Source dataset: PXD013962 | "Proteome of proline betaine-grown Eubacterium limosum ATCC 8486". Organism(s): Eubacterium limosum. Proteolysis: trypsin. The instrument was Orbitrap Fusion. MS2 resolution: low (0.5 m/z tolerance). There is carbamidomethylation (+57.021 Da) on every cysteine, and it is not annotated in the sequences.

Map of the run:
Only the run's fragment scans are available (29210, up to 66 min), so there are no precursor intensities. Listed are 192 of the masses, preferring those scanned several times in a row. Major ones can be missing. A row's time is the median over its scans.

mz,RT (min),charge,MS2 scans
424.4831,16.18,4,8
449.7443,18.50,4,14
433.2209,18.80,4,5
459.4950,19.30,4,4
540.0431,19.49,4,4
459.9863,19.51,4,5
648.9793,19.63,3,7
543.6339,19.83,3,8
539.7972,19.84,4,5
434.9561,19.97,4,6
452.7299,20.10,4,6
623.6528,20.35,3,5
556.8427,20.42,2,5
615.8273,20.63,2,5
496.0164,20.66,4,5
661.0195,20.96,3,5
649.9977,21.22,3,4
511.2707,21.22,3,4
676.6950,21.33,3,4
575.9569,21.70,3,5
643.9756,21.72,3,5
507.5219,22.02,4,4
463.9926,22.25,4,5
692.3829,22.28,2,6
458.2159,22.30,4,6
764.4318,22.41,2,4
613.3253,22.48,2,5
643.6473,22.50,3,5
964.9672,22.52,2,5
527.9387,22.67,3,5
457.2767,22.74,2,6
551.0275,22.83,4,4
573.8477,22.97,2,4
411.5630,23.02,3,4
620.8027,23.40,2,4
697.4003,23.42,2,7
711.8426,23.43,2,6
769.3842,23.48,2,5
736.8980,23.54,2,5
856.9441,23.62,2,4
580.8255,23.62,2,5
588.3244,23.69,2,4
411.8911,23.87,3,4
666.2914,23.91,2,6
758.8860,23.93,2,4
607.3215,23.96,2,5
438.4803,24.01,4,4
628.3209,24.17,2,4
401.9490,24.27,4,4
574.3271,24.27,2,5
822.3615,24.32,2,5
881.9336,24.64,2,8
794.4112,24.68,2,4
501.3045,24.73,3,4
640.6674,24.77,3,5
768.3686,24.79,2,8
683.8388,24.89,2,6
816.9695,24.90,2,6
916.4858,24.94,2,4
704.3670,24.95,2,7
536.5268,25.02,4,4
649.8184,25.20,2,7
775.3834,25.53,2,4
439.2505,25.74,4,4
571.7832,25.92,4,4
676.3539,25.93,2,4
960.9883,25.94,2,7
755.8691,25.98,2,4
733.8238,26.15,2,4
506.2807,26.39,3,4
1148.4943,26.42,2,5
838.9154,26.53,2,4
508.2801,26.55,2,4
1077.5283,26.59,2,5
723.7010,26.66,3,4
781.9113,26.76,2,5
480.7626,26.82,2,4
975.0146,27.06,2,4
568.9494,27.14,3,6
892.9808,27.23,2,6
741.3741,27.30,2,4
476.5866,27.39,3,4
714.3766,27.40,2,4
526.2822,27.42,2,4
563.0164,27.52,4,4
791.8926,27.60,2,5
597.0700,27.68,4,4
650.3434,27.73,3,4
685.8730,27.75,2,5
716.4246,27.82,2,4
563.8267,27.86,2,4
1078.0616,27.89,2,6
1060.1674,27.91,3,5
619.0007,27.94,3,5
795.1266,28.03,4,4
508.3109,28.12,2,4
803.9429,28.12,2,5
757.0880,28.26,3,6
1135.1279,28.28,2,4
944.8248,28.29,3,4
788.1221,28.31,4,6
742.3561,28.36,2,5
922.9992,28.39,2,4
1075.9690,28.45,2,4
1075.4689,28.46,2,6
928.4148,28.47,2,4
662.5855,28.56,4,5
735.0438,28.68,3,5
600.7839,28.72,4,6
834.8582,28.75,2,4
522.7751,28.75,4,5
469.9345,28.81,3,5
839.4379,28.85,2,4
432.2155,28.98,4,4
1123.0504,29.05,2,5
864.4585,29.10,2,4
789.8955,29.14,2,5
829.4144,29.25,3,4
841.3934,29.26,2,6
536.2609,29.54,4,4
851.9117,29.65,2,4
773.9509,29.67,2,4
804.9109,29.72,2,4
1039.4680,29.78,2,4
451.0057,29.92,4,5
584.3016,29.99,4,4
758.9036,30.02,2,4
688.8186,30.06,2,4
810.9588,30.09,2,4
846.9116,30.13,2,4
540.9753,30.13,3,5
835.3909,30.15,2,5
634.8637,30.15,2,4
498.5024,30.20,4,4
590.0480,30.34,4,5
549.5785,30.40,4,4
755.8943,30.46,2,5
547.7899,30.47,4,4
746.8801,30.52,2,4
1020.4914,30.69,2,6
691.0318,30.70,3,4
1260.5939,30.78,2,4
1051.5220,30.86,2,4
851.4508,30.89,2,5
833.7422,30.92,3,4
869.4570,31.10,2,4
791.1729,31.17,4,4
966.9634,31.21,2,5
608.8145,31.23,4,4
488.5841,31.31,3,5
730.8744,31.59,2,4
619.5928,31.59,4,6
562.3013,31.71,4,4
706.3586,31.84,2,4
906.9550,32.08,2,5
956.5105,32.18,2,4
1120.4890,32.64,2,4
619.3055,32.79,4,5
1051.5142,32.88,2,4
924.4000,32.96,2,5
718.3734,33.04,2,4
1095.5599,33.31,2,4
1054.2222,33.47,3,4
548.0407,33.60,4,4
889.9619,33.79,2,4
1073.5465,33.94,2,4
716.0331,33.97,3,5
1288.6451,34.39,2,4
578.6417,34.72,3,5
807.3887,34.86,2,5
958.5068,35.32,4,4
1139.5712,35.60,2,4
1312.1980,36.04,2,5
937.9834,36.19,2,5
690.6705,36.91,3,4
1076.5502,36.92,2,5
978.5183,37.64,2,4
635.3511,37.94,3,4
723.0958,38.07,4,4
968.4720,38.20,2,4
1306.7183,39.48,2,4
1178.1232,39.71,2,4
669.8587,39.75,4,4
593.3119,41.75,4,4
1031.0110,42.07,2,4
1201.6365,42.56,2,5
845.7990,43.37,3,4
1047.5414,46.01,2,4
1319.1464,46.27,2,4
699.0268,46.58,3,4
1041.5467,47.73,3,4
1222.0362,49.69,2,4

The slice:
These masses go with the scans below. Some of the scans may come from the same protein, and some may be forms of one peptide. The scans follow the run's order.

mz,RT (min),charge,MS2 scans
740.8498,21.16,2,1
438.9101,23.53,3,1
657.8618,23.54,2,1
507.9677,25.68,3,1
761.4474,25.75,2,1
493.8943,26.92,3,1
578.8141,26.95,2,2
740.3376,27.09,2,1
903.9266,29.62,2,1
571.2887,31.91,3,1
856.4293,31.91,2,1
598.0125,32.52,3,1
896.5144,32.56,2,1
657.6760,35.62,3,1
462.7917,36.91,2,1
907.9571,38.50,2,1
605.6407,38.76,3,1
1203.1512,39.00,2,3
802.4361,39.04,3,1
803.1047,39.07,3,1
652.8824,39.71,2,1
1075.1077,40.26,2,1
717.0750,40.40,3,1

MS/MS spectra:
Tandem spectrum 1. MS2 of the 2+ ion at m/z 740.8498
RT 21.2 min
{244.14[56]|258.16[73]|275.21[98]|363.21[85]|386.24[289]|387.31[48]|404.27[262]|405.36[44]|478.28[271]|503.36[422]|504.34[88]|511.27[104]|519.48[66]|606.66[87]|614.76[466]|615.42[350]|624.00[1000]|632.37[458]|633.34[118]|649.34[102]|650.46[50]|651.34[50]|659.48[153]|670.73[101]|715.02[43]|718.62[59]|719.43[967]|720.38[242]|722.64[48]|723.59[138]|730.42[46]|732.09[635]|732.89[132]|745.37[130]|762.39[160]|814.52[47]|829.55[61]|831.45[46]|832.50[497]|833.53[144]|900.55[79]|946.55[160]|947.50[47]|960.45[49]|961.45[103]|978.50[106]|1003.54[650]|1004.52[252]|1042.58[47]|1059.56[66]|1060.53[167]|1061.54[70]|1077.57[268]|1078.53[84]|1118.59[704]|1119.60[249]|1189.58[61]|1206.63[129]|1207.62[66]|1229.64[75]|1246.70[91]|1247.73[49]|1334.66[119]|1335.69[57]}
Explained peaks: {"258.16": "y2-NH3", "275.21": "y2", "363.21": "b3", "386.24": "y3-H2O", "404.27": "y3", "405.36": "y3 isotope", "478.28": "b4", "503.36": "y4", "504.34": "y4 isotope", "624.00": "y11^2", "632.37": "y5", "633.34": "y5 isotope", "649.34": "b6", "650.46": "b6 isotope", "659.48": "y12^2", "719.43": "y6", "720.38": "y6 isotope", "732.09": "prec-H2O^2", "745.37": "b7-NH3", "762.39": "b7", "814.52": "y7-H2O", "831.45": "b8-H2O", "832.50": "y7", "833.53": "y7 isotope", "946.55": "y8", "947.50": "y8 isotope", "960.45": "b9-H2O", "961.45": "b9-NH3", "978.50": "b9", "1003.54": "y9", "1004.52": "y9 isotope", "1059.56": "b10-H2O", "1060.53": "b10-NH3", "1061.54": "b10-NH3 isotope", "1077.57": "b10", "1078.53": "b10 isotope", "1118.59": "y10", "1119.60": "y10 isotope", "1189.58": "b11-NH3", "1206.63": "b11", "1207.62": "b11 isotope", "1229.64": "y11-NH3", "1246.70": "y11", "1247.73": "y11 isotope", "1334.66": "b12", "1335.69": "b12 isotope"}
Proposed peptide: YAQDGNLSEVEQK
Certainty: 0.99
Could also be: none found
Protein: V-type ATP synthase subunit C (B2M23_17660, A0AAC9QWU5)

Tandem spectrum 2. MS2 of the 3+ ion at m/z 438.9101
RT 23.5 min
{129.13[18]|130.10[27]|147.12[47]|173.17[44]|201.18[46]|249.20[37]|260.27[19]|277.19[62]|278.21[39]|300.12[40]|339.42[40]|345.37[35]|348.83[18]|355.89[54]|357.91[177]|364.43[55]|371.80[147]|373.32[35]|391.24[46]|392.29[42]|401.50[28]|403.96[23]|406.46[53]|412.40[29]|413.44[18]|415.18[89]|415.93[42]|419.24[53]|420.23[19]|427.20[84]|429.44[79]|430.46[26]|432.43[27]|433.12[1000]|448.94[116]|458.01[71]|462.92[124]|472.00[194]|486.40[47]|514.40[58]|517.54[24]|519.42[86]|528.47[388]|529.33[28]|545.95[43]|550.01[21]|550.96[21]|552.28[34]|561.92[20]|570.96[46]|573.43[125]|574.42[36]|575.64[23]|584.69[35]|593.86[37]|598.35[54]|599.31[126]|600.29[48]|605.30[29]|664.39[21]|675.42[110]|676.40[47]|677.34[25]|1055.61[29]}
Explained peaks: {"129.13": "y1-H2O", "147.12": "y1", "260.27": "y2", "355.89": "y6^2", "371.80": "b7^2", "373.32": "y3", "415.18": "b8^2", "419.24": "b4", "420.23": "b4 isotope", "433.12": "prec-H2O^3", "448.94": "y8^2", "462.92": "b9-H2O^2", "472.00": "b9^2", "486.40": "y4", "517.54": "y9^2", "519.42": "b10-H2O^2", "528.47": "b10^2", "545.95": "y10^2", "573.43": "y5", "574.42": "y5 isotope", "605.30": "b6", "1055.61": "b10"}
Proposed peptide: (-17.03)-QLGHGEHSILIK
Certainty: 0.99
Could also be: none found
Protein: V-type ATP synthase subunit C (B2M23_17660, A0AAC9QWU5)

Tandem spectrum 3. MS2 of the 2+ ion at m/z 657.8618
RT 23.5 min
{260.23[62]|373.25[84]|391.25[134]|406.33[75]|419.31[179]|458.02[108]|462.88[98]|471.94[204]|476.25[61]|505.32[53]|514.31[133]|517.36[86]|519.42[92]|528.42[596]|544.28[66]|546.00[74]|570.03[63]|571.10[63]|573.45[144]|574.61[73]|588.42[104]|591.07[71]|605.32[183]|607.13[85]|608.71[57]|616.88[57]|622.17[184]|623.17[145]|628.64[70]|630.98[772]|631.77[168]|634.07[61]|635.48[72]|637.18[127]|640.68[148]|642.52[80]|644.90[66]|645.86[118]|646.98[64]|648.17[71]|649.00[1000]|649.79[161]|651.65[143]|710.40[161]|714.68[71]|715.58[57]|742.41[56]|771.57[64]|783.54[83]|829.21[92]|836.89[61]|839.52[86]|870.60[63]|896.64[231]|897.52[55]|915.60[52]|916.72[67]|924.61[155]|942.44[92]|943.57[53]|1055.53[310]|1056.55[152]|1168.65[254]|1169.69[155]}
Same neutral mass as scan 2, in a different charge state and at about the same time. Shared peaks include scan 2's b9^2, b10, b10^2, y2, y3, y5, y9^2 and y10^2.
Explained peaks: {"260.23": "y2", "373.25": "y3", "391.25": "a4", "419.31": "b4", "471.94": "b9^2", "476.25": "b5", "517.36": "y9^2", "528.42": "b10^2", "546.00": "y10^2", "573.45": "y5", "574.61": "y5 isotope", "605.32": "b6", "649.00": "prec-H2O^2", "710.40": "y6", "742.41": "b7", "839.52": "y7", "896.64": "y8", "897.52": "y8 isotope", "942.44": "b9", "943.57": "b9 isotope", "1055.53": "b10", "1056.55": "b10 isotope", "1168.65": "b11", "1169.69": "b11 isotope"}
Proposed peptide: (-17.03)-QLGHGEHSILIK
Certainty: 0.99
Could also be: none found
Protein: V-type ATP synthase subunit C (B2M23_17660, A0AAC9QWU5)

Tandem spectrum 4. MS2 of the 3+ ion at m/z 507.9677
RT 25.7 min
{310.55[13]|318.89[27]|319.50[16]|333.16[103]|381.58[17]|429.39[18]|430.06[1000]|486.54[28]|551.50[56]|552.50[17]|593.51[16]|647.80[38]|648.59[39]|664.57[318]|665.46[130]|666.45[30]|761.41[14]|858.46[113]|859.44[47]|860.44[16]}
Explained peaks: {"333.16": "b6^2", "430.06": "y8^2", "486.54": "y9^2", "551.50": "b5", "552.50": "b5 isotope", "647.80": "y12^2", "664.57": "b6", "665.46": "b6 isotope", "761.41": "y7", "858.46": "y8", "859.44": "y8 isotope"}
Proposed peptide: VKPLLIPGGEIEEK
Certainty: 0.90
Could also be: none found
Protein: V-type ATP synthase subunit C (B2M23_17660, A0AAC9QWU5)

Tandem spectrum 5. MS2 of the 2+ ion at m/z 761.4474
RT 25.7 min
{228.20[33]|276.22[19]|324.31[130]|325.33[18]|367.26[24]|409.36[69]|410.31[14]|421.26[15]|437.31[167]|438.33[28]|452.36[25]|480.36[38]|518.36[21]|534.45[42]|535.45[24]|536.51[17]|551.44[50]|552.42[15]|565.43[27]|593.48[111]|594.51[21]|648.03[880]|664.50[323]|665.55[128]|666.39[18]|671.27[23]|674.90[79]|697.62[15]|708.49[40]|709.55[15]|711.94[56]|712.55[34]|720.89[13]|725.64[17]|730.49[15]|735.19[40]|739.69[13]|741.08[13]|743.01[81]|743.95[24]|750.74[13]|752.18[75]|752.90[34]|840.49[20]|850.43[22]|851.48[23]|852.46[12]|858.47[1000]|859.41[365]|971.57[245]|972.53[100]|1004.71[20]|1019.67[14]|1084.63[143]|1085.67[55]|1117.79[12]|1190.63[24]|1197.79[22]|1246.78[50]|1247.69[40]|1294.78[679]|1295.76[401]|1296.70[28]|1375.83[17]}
The same neutral mass as scan 4, at another charge and at about the same time. Recurring here: that scan's b5, b6, y8 and y12^2.
Explained peaks: {"228.20": "b2", "276.22": "y2", "518.36": "y4", "534.45": "b5-NH3", "551.44": "b5", "552.42": "b5 isotope", "648.03": "y12^2", "664.50": "b6", "665.55": "b6 isotope", "711.94": "y13^2", "840.49": "y8-H2O", "858.47": "y8", "859.41": "y8 isotope", "971.57": "y9", "972.53": "y9 isotope", "1004.71": "b10", "1084.63": "y10", "1085.67": "y10 isotope", "1117.79": "b11", "1197.79": "y11", "1246.78": "b12", "1247.69": "b12 isotope", "1294.78": "y12", "1295.76": "y12 isotope", "1375.83": "b13"}
Proposed peptide: VKPLLIPGGEIEEK
Certainty: 0.99
Could also be: none found
Protein: V-type ATP synthase subunit C (B2M23_17660, A0AAC9QWU5)

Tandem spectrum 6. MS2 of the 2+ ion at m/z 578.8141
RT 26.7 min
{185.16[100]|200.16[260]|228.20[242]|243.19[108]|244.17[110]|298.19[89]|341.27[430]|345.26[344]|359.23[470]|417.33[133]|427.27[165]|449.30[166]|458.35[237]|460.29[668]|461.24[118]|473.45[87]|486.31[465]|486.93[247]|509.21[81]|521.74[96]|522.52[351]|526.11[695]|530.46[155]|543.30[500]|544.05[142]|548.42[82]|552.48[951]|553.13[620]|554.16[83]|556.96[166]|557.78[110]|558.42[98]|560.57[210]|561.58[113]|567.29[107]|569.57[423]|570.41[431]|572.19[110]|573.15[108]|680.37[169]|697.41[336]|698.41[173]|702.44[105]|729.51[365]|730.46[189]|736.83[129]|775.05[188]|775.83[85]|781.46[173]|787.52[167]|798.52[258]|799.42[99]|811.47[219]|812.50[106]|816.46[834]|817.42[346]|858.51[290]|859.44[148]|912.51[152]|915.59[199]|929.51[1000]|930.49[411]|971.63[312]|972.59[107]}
Explained peaks: {"200.16": "a2", "228.20": "b2", "244.17": "y2-H2O", "341.27": "b3", "359.23": "y3", "427.27": "a4", "460.29": "y4", "461.24": "y4 isotope", "567.29": "b5-NH3", "569.57": "prec-H2O^2", "680.37": "b6-NH3", "697.41": "b6", "698.41": "b6 isotope", "702.44": "y6", "781.46": "b7-NH3", "798.52": "b7", "816.46": "y7", "817.42": "y7 isotope", "912.51": "y8-NH3", "929.51": "y8", "930.49": "y8 isotope"}
Proposed peptide: NLINEITPDK
Certainty: 0.99
Could also be: none found
Protein: V-type ATP synthase subunit C (B2M23_17660, A0AAC9QWU5)

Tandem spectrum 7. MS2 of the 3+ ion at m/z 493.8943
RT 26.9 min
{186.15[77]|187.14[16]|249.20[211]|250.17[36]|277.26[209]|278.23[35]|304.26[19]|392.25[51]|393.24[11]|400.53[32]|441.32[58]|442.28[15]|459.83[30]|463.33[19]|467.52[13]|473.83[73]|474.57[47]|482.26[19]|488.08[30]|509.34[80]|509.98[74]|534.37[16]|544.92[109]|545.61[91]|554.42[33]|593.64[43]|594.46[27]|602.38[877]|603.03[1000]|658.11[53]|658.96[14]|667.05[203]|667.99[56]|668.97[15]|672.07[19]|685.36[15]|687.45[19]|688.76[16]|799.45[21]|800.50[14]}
Explained peaks: {"249.20": "a2", "277.26": "b2", "392.25": "b3", "393.24": "b3 isotope", "400.53": "y6^2", "441.32": "y3", "442.28": "y3 isotope", "473.83": "y7^2", "509.34": "y8^2", "544.92": "y9^2", "554.42": "y4", "602.38": "y10^2", "667.05": "y11^2", "799.45": "y6", "800.50": "y6 isotope"}
Proposed peptide: FEDAAFNMIHER
Certainty: 0.99
Could also be: none found
Protein: V-type ATP synthase subunit C (B2M23_17660, A0AAC9QWU5)

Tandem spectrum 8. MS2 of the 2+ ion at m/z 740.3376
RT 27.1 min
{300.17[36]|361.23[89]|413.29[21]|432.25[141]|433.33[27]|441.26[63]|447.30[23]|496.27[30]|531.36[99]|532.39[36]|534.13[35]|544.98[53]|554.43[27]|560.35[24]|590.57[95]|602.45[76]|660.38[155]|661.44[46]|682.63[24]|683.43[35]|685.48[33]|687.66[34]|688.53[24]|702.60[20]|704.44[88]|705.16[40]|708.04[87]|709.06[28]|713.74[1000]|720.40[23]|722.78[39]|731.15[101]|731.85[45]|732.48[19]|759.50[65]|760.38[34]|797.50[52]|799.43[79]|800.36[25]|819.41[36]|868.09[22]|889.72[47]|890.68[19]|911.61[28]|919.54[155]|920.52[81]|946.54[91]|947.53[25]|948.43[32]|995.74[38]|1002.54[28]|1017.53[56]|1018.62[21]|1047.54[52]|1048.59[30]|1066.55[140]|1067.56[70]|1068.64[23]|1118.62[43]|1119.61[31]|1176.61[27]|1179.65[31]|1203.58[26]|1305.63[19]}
The same neutral mass as scan 7, in a different charge state and at about the same time. Recurring here: scan 7's y3, y4, y6, y9^2 and y10^2.
Explained peaks: {"441.26": "y3", "534.13": "b5", "544.98": "y9^2", "554.43": "y4", "602.45": "y10^2", "685.48": "y5", "731.15": "prec-H2O^2", "799.43": "y6", "800.36": "y6 isotope", "946.54": "y7", "947.53": "y7 isotope", "1017.53": "y8", "1018.62": "y8 isotope", "1176.61": "b10", "1203.58": "y10", "1305.63": "b11"}
Proposed peptide: FEDAAFNMIHER
Certainty: 0.90
Could also be: none found
Protein: V-type ATP synthase subunit C (B2M23_17660, A0AAC9QWU5)

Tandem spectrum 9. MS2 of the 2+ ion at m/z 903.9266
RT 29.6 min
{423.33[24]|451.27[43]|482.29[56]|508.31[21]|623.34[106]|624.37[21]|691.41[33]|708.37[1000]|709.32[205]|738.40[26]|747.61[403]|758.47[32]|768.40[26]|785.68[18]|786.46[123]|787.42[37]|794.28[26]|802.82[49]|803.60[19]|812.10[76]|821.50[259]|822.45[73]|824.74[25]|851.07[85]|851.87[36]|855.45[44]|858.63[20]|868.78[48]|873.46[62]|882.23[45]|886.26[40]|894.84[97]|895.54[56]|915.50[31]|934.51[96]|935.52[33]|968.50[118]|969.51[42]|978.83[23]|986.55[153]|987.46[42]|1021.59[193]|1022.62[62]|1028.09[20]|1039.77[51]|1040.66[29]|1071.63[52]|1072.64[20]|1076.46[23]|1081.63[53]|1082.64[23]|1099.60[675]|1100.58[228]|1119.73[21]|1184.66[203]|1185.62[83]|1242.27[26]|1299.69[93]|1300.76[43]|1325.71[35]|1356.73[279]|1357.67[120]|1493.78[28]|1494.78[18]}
Explained peaks: {"423.33": "a4", "451.27": "b4", "482.29": "y3", "508.31": "b5", "623.34": "b6", "624.37": "b6 isotope", "691.41": "y5-NH3", "708.37": "y5", "709.32": "y5 isotope", "747.61": "y12^2", "758.47": "a7", "768.40": "b7-H2O", "786.46": "b7", "787.42": "b7 isotope", "812.10": "y13^2", "821.50": "y6", "822.45": "y6 isotope", "855.45": "b8-H2O", "873.46": "b8", "894.84": "prec-H2O^2", "934.51": "y7", "935.52": "y7 isotope", "968.50": "b9-H2O", "969.51": "b9-H2O isotope", "986.55": "b9", "987.46": "b9 isotope", "1021.59": "y8", "1022.62": "y8 isotope", "1071.63": "a10", "1081.63": "b10-H2O", "1082.64": "b10-H2O isotope", "1099.60": "b10", "1100.58": "b10 isotope", "1184.66": "y9", "1185.62": "y9 isotope", "1299.69": "y10", "1300.76": "y10 isotope", "1325.71": "b12", "1356.73": "y11", "1357.67": "y11 isotope", "1493.78": "y12", "1494.78": "y12 isotope"}
Proposed peptide: ALEHGDYSLLPECFR
Certainty: 0.99
Could also be: none found
Protein: V-type ATP synthase subunit C (B2M23_17660, A0AAC9QWU5)

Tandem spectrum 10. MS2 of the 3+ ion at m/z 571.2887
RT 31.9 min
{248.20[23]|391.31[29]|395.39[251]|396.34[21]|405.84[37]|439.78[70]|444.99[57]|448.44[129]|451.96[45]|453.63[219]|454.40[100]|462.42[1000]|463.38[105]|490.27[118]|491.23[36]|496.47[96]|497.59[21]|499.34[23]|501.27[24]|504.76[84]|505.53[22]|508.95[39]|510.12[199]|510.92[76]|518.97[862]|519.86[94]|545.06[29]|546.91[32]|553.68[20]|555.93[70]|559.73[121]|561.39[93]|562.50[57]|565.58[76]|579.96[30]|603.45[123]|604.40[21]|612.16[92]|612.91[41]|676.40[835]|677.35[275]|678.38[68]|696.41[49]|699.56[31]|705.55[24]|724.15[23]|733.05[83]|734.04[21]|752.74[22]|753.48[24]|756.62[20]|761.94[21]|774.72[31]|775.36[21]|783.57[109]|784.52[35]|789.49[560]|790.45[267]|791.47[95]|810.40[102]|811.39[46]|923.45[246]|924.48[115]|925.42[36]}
Explained peaks: {"248.20": "y2", "395.39": "y7^2", "405.84": "b7^2", "451.96": "y8^2", "462.42": "b8^2", "490.27": "y4", "491.23": "y4 isotope", "508.95": "y9^2", "518.97": "b9^2", "561.39": "y5", "612.16": "b11^2", "676.40": "y6", "677.35": "y6 isotope", "696.41": "b6", "733.05": "b13^2", "783.57": "b14^2", "789.49": "y7", "790.45": "y7 isotope", "810.40": "b7", "811.39": "b7 isotope", "923.45": "b8", "924.48": "b8 isotope"}
Proposed peptide: DHSQLDNLIDAELTK
Certainty: 0.99
Could also be: none found
Protein: V-type ATP synthase subunit C (B2M23_17660, A0AAC9QWU5)

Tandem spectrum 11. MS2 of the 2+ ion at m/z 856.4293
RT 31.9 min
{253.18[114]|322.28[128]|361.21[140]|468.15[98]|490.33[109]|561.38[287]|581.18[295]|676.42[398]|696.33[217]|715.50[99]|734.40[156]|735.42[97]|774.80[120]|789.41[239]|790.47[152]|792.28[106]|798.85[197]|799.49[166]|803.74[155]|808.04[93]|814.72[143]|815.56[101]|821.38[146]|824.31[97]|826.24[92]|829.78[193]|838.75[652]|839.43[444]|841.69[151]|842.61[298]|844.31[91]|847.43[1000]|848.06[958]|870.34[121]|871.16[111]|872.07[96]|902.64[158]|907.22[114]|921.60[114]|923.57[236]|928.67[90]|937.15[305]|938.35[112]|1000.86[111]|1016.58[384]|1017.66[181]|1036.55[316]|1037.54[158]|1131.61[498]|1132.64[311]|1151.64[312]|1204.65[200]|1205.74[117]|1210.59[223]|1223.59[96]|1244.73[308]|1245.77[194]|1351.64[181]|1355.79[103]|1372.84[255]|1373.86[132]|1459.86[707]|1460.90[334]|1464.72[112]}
The same neutral mass as scan 10, in a different charge state and at about the same time. The peaks in common include that scan's b6, b8, y4, y5, y6 and y7.
Explained peaks: {"253.18": "b2", "361.21": "y3", "468.15": "b4", "490.33": "y4", "561.38": "y5", "581.18": "b5", "676.42": "y6", "696.33": "b6", "789.41": "y7", "790.47": "y7 isotope", "792.28": "b7-H2O", "847.43": "prec-H2O^2", "902.64": "y8", "923.57": "b8", "1016.58": "y9", "1017.66": "y9 isotope", "1036.55": "b9", "1037.54": "b9 isotope", "1131.61": "y10", "1132.64": "y10 isotope", "1151.64": "b10", "1204.65": "b11-H2O", "1205.74": "b11-H2O isotope", "1244.73": "y11", "1245.77": "y11 isotope", "1351.64": "b12", "1355.79": "y12-NH3", "1372.84": "y12", "1373.86": "y12 isotope", "1459.86": "y13", "1460.90": "y13 isotope", "1464.72": "b13"}
Proposed peptide: DHSQLDNLIDAELTK
Certainty: 0.99
Could also be: none found
Protein: V-type ATP synthase subunit C (B2M23_17660, A0AAC9QWU5)

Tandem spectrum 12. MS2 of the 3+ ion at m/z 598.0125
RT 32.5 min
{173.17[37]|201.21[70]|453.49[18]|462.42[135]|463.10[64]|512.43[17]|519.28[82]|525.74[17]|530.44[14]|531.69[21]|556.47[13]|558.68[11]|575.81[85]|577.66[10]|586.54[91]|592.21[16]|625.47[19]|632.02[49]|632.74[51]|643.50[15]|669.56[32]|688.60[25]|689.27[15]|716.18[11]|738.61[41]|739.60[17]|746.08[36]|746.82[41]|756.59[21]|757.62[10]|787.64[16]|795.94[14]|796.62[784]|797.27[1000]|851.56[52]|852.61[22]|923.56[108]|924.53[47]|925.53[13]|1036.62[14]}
Explained peaks: {"173.17": "a2", "201.21": "b2", "462.42": "y8^2", "519.28": "y9^2", "531.69": "y14^3", "575.81": "y10^2", "632.02": "y11^2", "688.60": "y12^2", "738.61": "b7-H2O", "739.60": "b7-H2O isotope", "746.08": "y13^2", "756.59": "b7", "757.62": "b7 isotope", "796.62": "y14^2", "851.56": "b8-H2O", "852.61": "b8-H2O isotope", "923.56": "y8", "924.53": "y8 isotope", "1036.62": "y9"}
Proposed peptide: TVTDLLLIPTDVHNIK
Certainty: 0.90
Could also be: none found
Protein: V-type ATP synthase subunit C (B2M23_17660, A0AAC9QWU5)

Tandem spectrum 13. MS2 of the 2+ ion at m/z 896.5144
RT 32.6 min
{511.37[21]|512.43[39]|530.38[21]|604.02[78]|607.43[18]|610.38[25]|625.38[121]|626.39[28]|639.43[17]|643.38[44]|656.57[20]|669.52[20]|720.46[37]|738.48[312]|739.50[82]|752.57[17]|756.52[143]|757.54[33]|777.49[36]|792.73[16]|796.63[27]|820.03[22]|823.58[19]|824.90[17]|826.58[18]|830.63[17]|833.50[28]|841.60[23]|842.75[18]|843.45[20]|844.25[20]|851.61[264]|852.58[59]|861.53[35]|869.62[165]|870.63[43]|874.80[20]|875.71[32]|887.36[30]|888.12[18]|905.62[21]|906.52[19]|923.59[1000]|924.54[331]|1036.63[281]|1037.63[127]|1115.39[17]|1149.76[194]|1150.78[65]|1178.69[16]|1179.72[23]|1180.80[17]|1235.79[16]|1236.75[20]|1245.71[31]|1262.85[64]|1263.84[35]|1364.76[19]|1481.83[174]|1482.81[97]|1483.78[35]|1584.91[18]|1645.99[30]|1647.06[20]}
The same neutral mass as scan 12, at another charge and at about the same time. Recurring here: that scan's b7, y8, y9 and y14^2.
Explained peaks: {"511.37": "y4", "512.43": "b5-H2O", "530.38": "b5", "610.38": "y5", "625.38": "b6-H2O", "643.38": "b6", "738.48": "b7-H2O", "739.50": "b7-H2O isotope", "756.52": "b7", "757.54": "b7 isotope", "796.63": "y14^2", "841.60": "a8", "851.61": "b8-H2O", "852.58": "b8-H2O isotope", "869.62": "b8", "870.63": "b8 isotope", "905.62": "y8-H2O", "923.59": "y8", "924.54": "y8 isotope", "1036.63": "y9", "1037.63": "y9 isotope", "1149.76": "y10", "1150.78": "y10 isotope", "1245.71": "y11-NH3", "1262.85": "y11", "1645.99": "b15", "1647.06": "b15 isotope"}
Proposed peptide: TVTDLLLIPTDVHNIK
Certainty: 0.99
Could also be: none found
Protein: V-type ATP synthase subunit C (B2M23_17660, A0AAC9QWU5)

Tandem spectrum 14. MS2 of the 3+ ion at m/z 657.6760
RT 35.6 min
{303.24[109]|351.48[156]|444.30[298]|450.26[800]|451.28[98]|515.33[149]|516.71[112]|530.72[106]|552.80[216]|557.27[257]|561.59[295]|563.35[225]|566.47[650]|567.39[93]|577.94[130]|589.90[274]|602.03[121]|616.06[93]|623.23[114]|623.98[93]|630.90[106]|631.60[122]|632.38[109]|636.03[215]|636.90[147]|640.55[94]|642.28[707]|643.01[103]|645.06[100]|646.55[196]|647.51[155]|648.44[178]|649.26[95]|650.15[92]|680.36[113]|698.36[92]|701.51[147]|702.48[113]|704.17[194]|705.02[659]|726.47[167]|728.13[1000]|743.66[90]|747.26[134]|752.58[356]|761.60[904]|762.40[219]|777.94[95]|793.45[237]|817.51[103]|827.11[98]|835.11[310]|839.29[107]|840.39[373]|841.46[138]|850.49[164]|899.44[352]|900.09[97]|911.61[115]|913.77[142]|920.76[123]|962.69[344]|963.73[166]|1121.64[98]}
Explained peaks: {"303.24": "y2", "450.26": "y3", "451.28": "y3 isotope", "530.72": "b10^2", "561.59": "y9^2", "563.35": "y4", "566.47": "b11^2", "589.90": "y10^2", "646.55": "y11^2", "680.36": "b6", "705.02": "b13^2", "726.47": "y5", "752.58": "b14-H2O^2", "761.60": "b14^2", "793.45": "b7", "835.11": "b15^2", "840.39": "y6", "841.46": "y6 isotope", "850.49": "b8", "899.44": "b16^2", "911.61": "y7", "1121.64": "y9"}
Proposed peptide: RSDSFSIGPIANYLFQR
Certainty: 0.99
Could also be: none found
Protein: V-type ATP synthase subunit C (B2M23_17660, A0AAC9QWU5)

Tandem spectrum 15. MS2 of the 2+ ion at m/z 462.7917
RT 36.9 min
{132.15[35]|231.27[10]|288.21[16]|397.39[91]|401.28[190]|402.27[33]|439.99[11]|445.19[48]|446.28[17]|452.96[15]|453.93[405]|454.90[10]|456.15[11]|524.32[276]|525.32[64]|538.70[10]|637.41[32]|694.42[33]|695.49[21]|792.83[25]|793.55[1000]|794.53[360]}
Explained peaks: {"132.15": "y1", "231.27": "y2", "288.21": "y3", "397.39": "y8-H2O^2 or b8^2", "401.28": "y4", "402.27": "y4 isotope", "453.93": "prec-H2O^2", "524.32": "b5", "525.32": "b5 isotope", "637.41": "b6", "694.42": "b7", "793.55": "b8", "794.53": "b8 isotope"}
Proposed peptide: IPLAELGVI
Certainty: 0.99
Could also be: none found
Protein: V-type ATP synthase subunit C (B2M23_17660, A0AAC9QWU5)

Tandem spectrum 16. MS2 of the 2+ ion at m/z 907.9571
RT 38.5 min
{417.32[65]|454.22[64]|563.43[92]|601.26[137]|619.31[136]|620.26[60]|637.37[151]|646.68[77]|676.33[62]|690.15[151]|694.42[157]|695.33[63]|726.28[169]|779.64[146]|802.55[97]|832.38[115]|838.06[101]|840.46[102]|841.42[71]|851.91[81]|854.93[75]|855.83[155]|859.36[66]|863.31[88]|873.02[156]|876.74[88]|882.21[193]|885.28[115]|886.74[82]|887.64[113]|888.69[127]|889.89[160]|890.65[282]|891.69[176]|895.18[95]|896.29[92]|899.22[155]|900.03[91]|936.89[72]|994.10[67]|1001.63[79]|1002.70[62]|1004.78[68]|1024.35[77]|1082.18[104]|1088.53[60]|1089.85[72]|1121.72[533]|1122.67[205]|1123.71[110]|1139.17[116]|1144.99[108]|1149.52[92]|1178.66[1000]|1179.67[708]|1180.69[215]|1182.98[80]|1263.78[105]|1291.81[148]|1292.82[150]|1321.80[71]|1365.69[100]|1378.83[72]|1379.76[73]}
Compared with scan 14, this peptide measures about 156.11 Da lighter. Recurring here: scan 14's y4, y6, y9 and y11^2. Moved by the same mass: scan 14's b7 to 637.37 (b6 here), b8 to 694.42 (b7 here).
Explained peaks: {"563.43": "y4", "619.31": "b6-H2O", "620.26": "b6-H2O isotope", "637.37": "b6", "646.68": "y11^2", "676.33": "b7-H2O", "690.15": "y12^2", "694.42": "b7", "695.33": "b7 isotope", "840.46": "y6", "841.42": "y6 isotope", "899.22": "prec-H2O^2", "1121.72": "y9", "1122.67": "y9 isotope", "1178.66": "y10", "1179.67": "y10 isotope", "1291.81": "y11", "1292.82": "y11 isotope", "1365.69": "b13", "1378.83": "y12", "1379.76": "y12 isotope"}
Proposed peptide: SDSFSIGPIANYLFQR
Certainty: 0.99
Could also be: none found
Protein: V-type ATP synthase subunit C (B2M23_17660, A0AAC9QWU5)

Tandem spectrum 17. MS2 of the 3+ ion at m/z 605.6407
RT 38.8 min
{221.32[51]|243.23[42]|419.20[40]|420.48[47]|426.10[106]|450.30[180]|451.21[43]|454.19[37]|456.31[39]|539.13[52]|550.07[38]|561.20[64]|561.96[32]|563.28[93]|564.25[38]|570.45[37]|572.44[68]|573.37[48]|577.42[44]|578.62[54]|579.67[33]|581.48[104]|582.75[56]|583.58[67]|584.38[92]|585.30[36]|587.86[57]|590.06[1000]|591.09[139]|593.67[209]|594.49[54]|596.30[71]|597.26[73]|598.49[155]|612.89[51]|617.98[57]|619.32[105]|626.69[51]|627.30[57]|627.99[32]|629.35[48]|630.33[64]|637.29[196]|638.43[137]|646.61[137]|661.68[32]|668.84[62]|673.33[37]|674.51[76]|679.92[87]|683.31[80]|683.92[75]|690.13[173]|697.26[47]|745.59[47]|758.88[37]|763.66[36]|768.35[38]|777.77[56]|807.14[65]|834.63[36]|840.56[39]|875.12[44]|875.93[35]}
The same neutral mass as scan 16, in a different charge state and at about the same time. Recurring here: scan 16's b6, y4, y6, y11^2 and y12^2.
Explained peaks: {"419.20": "b4-H2O", "450.30": "y3", "451.21": "y3 isotope", "563.28": "y4", "564.25": "y4 isotope", "590.06": "y10^2", "619.32": "b6-H2O", "637.29": "b6", "646.61": "y11^2", "683.31": "b13^2", "690.13": "y12^2", "840.56": "y6"}
Proposed peptide: SDSFSIGPIANYLFQR
Certainty: 0.99
Could also be: none found
Protein: V-type ATP synthase subunit C (B2M23_17660, A0AAC9QWU5)

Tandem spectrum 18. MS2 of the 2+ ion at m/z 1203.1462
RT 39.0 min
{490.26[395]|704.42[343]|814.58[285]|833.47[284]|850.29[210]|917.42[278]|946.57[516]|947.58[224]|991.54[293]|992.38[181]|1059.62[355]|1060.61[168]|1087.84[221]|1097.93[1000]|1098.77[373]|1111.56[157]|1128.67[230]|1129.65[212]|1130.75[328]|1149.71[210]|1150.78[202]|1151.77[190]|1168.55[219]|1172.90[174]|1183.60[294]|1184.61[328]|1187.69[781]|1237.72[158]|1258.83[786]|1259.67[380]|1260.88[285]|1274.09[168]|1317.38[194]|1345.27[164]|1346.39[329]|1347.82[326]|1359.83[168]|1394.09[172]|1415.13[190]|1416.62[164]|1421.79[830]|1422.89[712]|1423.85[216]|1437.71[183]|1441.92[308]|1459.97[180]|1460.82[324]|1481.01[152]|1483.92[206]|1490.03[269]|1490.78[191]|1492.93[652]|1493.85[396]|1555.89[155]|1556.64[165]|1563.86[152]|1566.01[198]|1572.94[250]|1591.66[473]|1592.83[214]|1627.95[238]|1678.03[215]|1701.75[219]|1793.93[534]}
Explained peaks: {"490.26": "y4", "704.42": "y6", "814.58": "a8", "833.47": "y7", "946.57": "y8", "947.58": "y8 isotope", "1059.62": "y9", "1060.61": "y9 isotope", "1187.69": "y10", "1258.83": "y11", "1259.67": "y11 isotope", "1421.79": "y12", "1422.89": "y12 isotope", "1492.93": "y13", "1493.85": "y13 isotope", "1555.89": "b15-NH3", "1563.86": "y14", "1572.94": "b15", "1678.03": "y15"}
Proposed peptide: VISVTIDNAAYAQILETLSQQK
Certainty: 0.99
Could also be: none found
Protein: V-type ATP synthase subunit C (B2M23_17660, A0AAC9QWU5)

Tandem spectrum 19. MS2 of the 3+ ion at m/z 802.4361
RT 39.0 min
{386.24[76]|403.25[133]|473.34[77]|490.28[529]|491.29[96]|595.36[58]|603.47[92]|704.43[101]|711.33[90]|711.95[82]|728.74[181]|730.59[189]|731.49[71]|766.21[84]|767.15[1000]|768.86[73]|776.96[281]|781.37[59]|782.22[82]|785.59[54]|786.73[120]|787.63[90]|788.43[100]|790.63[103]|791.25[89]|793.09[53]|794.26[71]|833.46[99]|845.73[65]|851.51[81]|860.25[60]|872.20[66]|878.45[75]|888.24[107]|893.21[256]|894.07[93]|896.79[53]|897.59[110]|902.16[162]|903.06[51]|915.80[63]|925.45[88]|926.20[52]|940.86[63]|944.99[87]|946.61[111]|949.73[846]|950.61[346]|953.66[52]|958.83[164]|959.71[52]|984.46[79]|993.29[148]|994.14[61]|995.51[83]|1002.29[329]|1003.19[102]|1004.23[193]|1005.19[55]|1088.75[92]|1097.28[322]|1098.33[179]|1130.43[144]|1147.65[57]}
Same neutral mass as scan 18, in a different charge state and at about the same time. The peaks in common include scan 18's y4, y6, y7 and y8.
Explained peaks: {"386.24": "y3-NH3", "403.25": "y3", "473.34": "y4-NH3", "490.28": "y4", "491.29": "y4 isotope", "595.36": "b6-H2O", "603.47": "y5", "704.43": "y6", "711.33": "y12^2", "730.59": "b14^2", "833.46": "y7", "851.51": "b16^2", "893.21": "b17-H2O^2", "902.16": "b17^2", "946.61": "y8", "949.73": "b18-H2O^2", "953.66": "y17^2", "958.83": "b18^2", "984.46": "b10", "993.29": "b19-H2O^2", "1002.29": "b19^2", "1004.23": "y18^2", "1097.28": "y20^2", "1130.43": "b21^2", "1147.65": "b11"}
Proposed peptide: VISVTIDNAAYAQILETLSQQK
Certainty: 0.99
Could also be: none found
Protein: V-type ATP synthase subunit C (B2M23_17660, A0AAC9QWU5)

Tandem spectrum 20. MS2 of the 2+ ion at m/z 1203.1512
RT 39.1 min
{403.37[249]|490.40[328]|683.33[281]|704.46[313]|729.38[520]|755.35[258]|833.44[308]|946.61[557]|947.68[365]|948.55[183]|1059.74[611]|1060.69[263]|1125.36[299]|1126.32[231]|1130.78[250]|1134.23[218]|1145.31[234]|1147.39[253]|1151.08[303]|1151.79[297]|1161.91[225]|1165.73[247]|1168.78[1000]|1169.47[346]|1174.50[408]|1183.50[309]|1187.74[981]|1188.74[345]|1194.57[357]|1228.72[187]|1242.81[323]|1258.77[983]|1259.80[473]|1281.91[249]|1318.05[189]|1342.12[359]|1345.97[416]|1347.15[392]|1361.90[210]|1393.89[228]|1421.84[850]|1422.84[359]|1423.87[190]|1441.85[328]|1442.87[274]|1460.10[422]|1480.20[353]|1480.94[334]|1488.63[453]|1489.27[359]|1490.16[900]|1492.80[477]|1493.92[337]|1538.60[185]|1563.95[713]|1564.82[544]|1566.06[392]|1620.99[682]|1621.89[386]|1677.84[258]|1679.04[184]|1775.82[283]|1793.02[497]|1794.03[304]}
The same neutral mass as scan 19, in a different charge state and at about the same time. Shared peaks include scan 19's y3, y4, y6, y7 and y8.
Explained peaks: {"403.37": "y3", "490.40": "y4", "704.46": "y6", "833.44": "y7", "946.61": "y8", "947.68": "y8 isotope", "1059.74": "y9", "1060.69": "y9 isotope", "1187.74": "y10", "1188.74": "y10 isotope", "1194.57": "prec-H2O^2", "1258.77": "y11", "1259.80": "y11 isotope", "1421.84": "y12", "1422.84": "y12 isotope", "1441.85": "b14-H2O", "1492.80": "y13", "1493.92": "y13 isotope", "1563.95": "y14", "1564.82": "y14 isotope", "1677.84": "y15", "1793.02": "y16", "1794.03": "y16 isotope"}
Proposed peptide: VISVTIDNAAYAQILETLSQQK
Certainty: 0.99
Could also be: none found
Protein: V-type ATP synthase subunit C (B2M23_17660, A0AAC9QWU5)

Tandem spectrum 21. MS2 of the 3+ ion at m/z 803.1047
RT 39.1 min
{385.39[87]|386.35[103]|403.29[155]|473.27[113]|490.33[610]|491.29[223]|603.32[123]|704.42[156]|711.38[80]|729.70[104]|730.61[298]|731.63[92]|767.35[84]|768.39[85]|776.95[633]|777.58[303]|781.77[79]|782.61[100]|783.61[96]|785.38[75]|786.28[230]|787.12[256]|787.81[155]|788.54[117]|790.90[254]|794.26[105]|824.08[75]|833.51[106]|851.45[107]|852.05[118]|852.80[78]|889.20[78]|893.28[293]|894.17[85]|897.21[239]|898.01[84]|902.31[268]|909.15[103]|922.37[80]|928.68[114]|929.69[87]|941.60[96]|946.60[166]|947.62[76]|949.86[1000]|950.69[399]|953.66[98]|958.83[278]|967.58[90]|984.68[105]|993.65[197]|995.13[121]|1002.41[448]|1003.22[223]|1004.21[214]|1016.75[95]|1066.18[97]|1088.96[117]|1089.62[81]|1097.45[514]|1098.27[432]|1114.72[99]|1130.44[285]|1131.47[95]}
Explained peaks: {"403.29": "y3", "473.27": "y4-NH3", "490.33": "y4", "491.29": "y4 isotope", "603.32": "y5", "704.42": "y6", "730.61": "b14^2", "782.61": "y14^2", "787.12": "b15^2", "833.51": "y7", "851.45": "b16^2", "897.21": "y16^2", "902.31": "b17^2", "946.60": "y8", "947.62": "y8 isotope", "949.86": "b18-H2O^2", "953.66": "y17^2", "958.83": "b18^2", "967.58": "b10-NH3", "984.68": "b10", "1002.41": "b19^2", "1066.18": "b20^2", "1097.45": "y20^2", "1130.44": "b21^2"}
Proposed peptide: VISVTIDNAAYAQILETLSQQK via the M+2 peak
Certainty: 0.99
Could also be: none found
Protein: V-type ATP synthase subunit C (B2M23_17660, A0AAC9QWU5)

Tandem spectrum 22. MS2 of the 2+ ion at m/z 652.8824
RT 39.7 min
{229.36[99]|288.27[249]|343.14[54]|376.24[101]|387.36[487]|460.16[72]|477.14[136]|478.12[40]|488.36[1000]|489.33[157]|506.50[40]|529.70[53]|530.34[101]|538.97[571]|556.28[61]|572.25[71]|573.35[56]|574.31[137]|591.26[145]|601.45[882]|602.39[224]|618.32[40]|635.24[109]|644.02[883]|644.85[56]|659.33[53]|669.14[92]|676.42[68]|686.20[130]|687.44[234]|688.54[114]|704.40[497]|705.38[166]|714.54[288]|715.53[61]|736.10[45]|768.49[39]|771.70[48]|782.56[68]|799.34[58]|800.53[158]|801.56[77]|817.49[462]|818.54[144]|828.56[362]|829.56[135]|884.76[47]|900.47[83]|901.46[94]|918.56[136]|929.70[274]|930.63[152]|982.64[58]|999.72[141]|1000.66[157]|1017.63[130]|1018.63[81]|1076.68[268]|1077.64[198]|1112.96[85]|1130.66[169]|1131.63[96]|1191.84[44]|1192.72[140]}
Explained peaks: {"288.27": "y2", "376.24": "b3", "387.36": "y3", "477.14": "b4", "478.12": "b4 isotope", "488.36": "y4", "489.33": "y4 isotope", "538.97": "y9^2", "574.31": "b5-NH3", "591.26": "b5", "601.45": "y5", "602.39": "y5 isotope", "644.02": "prec-H2O^2", "676.42": "a6", "687.44": "b6-NH3", "688.54": "b6-NH3 isotope", "704.40": "b6", "705.38": "b6 isotope", "714.54": "y6", "715.53": "y6 isotope", "799.34": "b7-H2O", "800.53": "b7-NH3", "801.56": "b7-NH3 isotope", "817.49": "b7", "818.54": "b7 isotope", "828.56": "y7", "829.56": "y7 isotope", "900.47": "b8-H2O", "901.46": "b8-NH3", "918.56": "b8", "929.70": "y8", "930.63": "y8 isotope", "1000.66": "b9-NH3", "1017.63": "b9", "1018.63": "b9 isotope", "1076.68": "y9", "1077.64": "y9 isotope", "1130.66": "b10", "1131.63": "b10 isotope", "1191.84": "y10"}
Proposed peptide: IDFTNILTVLR
Certainty: 0.99
Could also be: none found
Protein: V-type ATP synthase subunit C (B2M23_17660, A0AAC9QWU5)

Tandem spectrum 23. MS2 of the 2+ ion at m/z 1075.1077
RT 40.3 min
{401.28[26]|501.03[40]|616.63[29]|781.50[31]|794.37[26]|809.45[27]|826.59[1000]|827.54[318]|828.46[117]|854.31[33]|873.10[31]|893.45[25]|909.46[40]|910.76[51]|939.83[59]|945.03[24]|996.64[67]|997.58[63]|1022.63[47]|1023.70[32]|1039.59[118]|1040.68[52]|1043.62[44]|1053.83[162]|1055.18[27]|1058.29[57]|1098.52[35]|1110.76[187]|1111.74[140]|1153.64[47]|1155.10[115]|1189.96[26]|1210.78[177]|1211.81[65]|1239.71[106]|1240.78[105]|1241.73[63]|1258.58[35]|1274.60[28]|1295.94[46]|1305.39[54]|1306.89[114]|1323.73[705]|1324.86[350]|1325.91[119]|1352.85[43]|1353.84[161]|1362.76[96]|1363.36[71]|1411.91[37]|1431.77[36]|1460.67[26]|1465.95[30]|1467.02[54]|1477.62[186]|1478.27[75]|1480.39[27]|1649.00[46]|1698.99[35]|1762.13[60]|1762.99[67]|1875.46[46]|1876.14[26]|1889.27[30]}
Explained peaks: {"809.45": "y7-NH3", "826.59": "y7", "827.54": "y7 isotope", "893.45": "b8-NH3", "996.64": "y9", "1022.63": "b9-NH3", "1023.70": "b9-NH3 isotope", "1039.59": "b9", "1040.68": "b9 isotope", "1053.83": "y10", "1110.76": "y11", "1111.74": "y11 isotope", "1153.64": "b11", "1210.78": "b12", "1211.81": "b12 isotope", "1239.71": "y12", "1306.89": "b13-NH3", "1323.73": "b13", "1324.86": "b13 isotope", "1352.85": "y13", "1465.95": "y14", "1649.00": "b16", "1762.13": "b17", "1762.99": "b17 isotope"}
Proposed peptide: VEVENLLLEGGGIPLDILQK
Certainty: 0.99
Could also be: none found
Protein: V-type ATP synthase subunit C (B2M23_17660, A0AAC9QWU5)

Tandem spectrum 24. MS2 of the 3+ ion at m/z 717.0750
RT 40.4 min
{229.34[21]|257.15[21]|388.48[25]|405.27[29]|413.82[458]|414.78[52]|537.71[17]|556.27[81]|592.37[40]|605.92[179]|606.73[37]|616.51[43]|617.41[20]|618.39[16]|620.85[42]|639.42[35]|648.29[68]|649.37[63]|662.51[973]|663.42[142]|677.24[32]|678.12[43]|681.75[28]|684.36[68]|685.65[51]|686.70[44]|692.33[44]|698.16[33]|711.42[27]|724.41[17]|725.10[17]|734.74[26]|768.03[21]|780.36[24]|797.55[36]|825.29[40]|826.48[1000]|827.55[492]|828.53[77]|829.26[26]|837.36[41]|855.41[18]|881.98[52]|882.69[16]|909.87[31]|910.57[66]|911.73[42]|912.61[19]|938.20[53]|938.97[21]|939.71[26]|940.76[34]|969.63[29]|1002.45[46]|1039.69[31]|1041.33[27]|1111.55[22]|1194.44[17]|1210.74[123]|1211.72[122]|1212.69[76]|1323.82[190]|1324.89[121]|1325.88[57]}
The same neutral mass as scan 23, in a different charge state and at about the same time. Recurring here: that scan's b9, b12, b13 and y7.
Explained peaks: {"388.48": "y3", "413.82": "y7^2", "556.27": "y11^2", "605.92": "b12^2", "616.51": "y5", "617.41": "y5 isotope", "662.51": "b13^2", "684.36": "b6", "780.36": "b7-NH3", "797.55": "b7", "826.48": "y7", "827.55": "y7 isotope", "910.57": "b8", "938.20": "b18^2", "939.71": "y8", "1039.69": "b9", "1210.74": "b12", "1323.82": "b13", "1324.89": "b13 isotope"}
Proposed peptide: VEVENLLLEGGGIPLDILQK
Certainty: 0.99
Could also be: none found
Protein: V-type ATP synthase subunit C (B2M23_17660, A0AAC9QWU5)

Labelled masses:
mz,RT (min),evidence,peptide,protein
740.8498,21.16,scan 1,YAQDGNLSEVEQK,V-type ATP synthase subunit C (A0AAC9QWU5)
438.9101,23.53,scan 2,(-17.03)-QLGHGEHSILIK,V-type ATP synthase subunit C (A0AAC9QWU5)
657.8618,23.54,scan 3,(-17.03)-QLGHGEHSILIK,V-type ATP synthase subunit C (A0AAC9QWU5)
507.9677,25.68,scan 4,VKPLLIPGGEIEEK,V-type ATP synthase subunit C (A0AAC9QWU5)
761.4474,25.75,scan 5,VKPLLIPGGEIEEK,V-type ATP synthase subunit C (A0AAC9QWU5)
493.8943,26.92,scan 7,FEDAAFNMIHER,V-type ATP synthase subunit C (A0AAC9QWU5)
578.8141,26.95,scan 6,NLINEITPDK,V-type ATP synthase subunit C (A0AAC9QWU5)
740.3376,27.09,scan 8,FEDAAFNMIHER,V-type ATP synthase subunit C (A0AAC9QWU5)
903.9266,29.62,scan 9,ALEHGDYSLLPECFR,V-type ATP synthase subunit C (A0AAC9QWU5)
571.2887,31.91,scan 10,DHSQLDNLIDAELTK,V-type ATP synthase subunit C (A0AAC9QWU5)
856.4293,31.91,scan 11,DHSQLDNLIDAELTK,V-type ATP synthase subunit C (A0AAC9QWU5)
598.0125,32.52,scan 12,TVTDLLLIPTDVHNIK,V-type ATP synthase subunit C (A0AAC9QWU5)
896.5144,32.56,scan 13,TVTDLLLIPTDVHNIK,V-type ATP synthase subunit C (A0AAC9QWU5)
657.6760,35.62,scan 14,RSDSFSIGPIANYLFQR,V-type ATP synthase subunit C (A0AAC9QWU5)
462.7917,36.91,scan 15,IPLAELGVI,V-type ATP synthase subunit C (A0AAC9QWU5)
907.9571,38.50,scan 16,SDSFSIGPIANYLFQR,V-type ATP synthase subunit C (A0AAC9QWU5)
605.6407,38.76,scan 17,SDSFSIGPIANYLFQR,V-type ATP synthase subunit C (A0AAC9QWU5)
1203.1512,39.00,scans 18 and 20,VISVTIDNAAYAQILETLSQQK,V-type ATP synthase subunit C (A0AAC9QWU5)
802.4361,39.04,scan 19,VISVTIDNAAYAQILETLSQQK,V-type ATP synthase subunit C (A0AAC9QWU5)
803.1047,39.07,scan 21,VISVTIDNAAYAQILETLSQQK via the M+2 peak,V-type ATP synthase subunit C (A0AAC9QWU5)
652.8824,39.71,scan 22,IDFTNILTVLR,V-type ATP synthase subunit C (A0AAC9QWU5)
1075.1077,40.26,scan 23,VEVENLLLEGGGIPLDILQK,V-type ATP synthase subunit C (A0AAC9QWU5)
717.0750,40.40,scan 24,VEVENLLLEGGGIPLDILQK,V-type ATP synthase subunit C (A0AAC9QWU5)

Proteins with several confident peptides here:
- Scans 1, 2, 3, 4, 5, 6, 7, 8, 9, 10, 11, 12, 13, 14, 15, 16, 17, 18, 19, 20, 21, 22, 23 and 24: 14 peptides of V-type ATP synthase subunit C (B2M23_17660, A0AAC9QWU5). These scans cover residues 52-66, 69-94, 104-138, 152-173, 187-197, 208-221, 237-248, 254-295 and 315-323 of its 323 residues.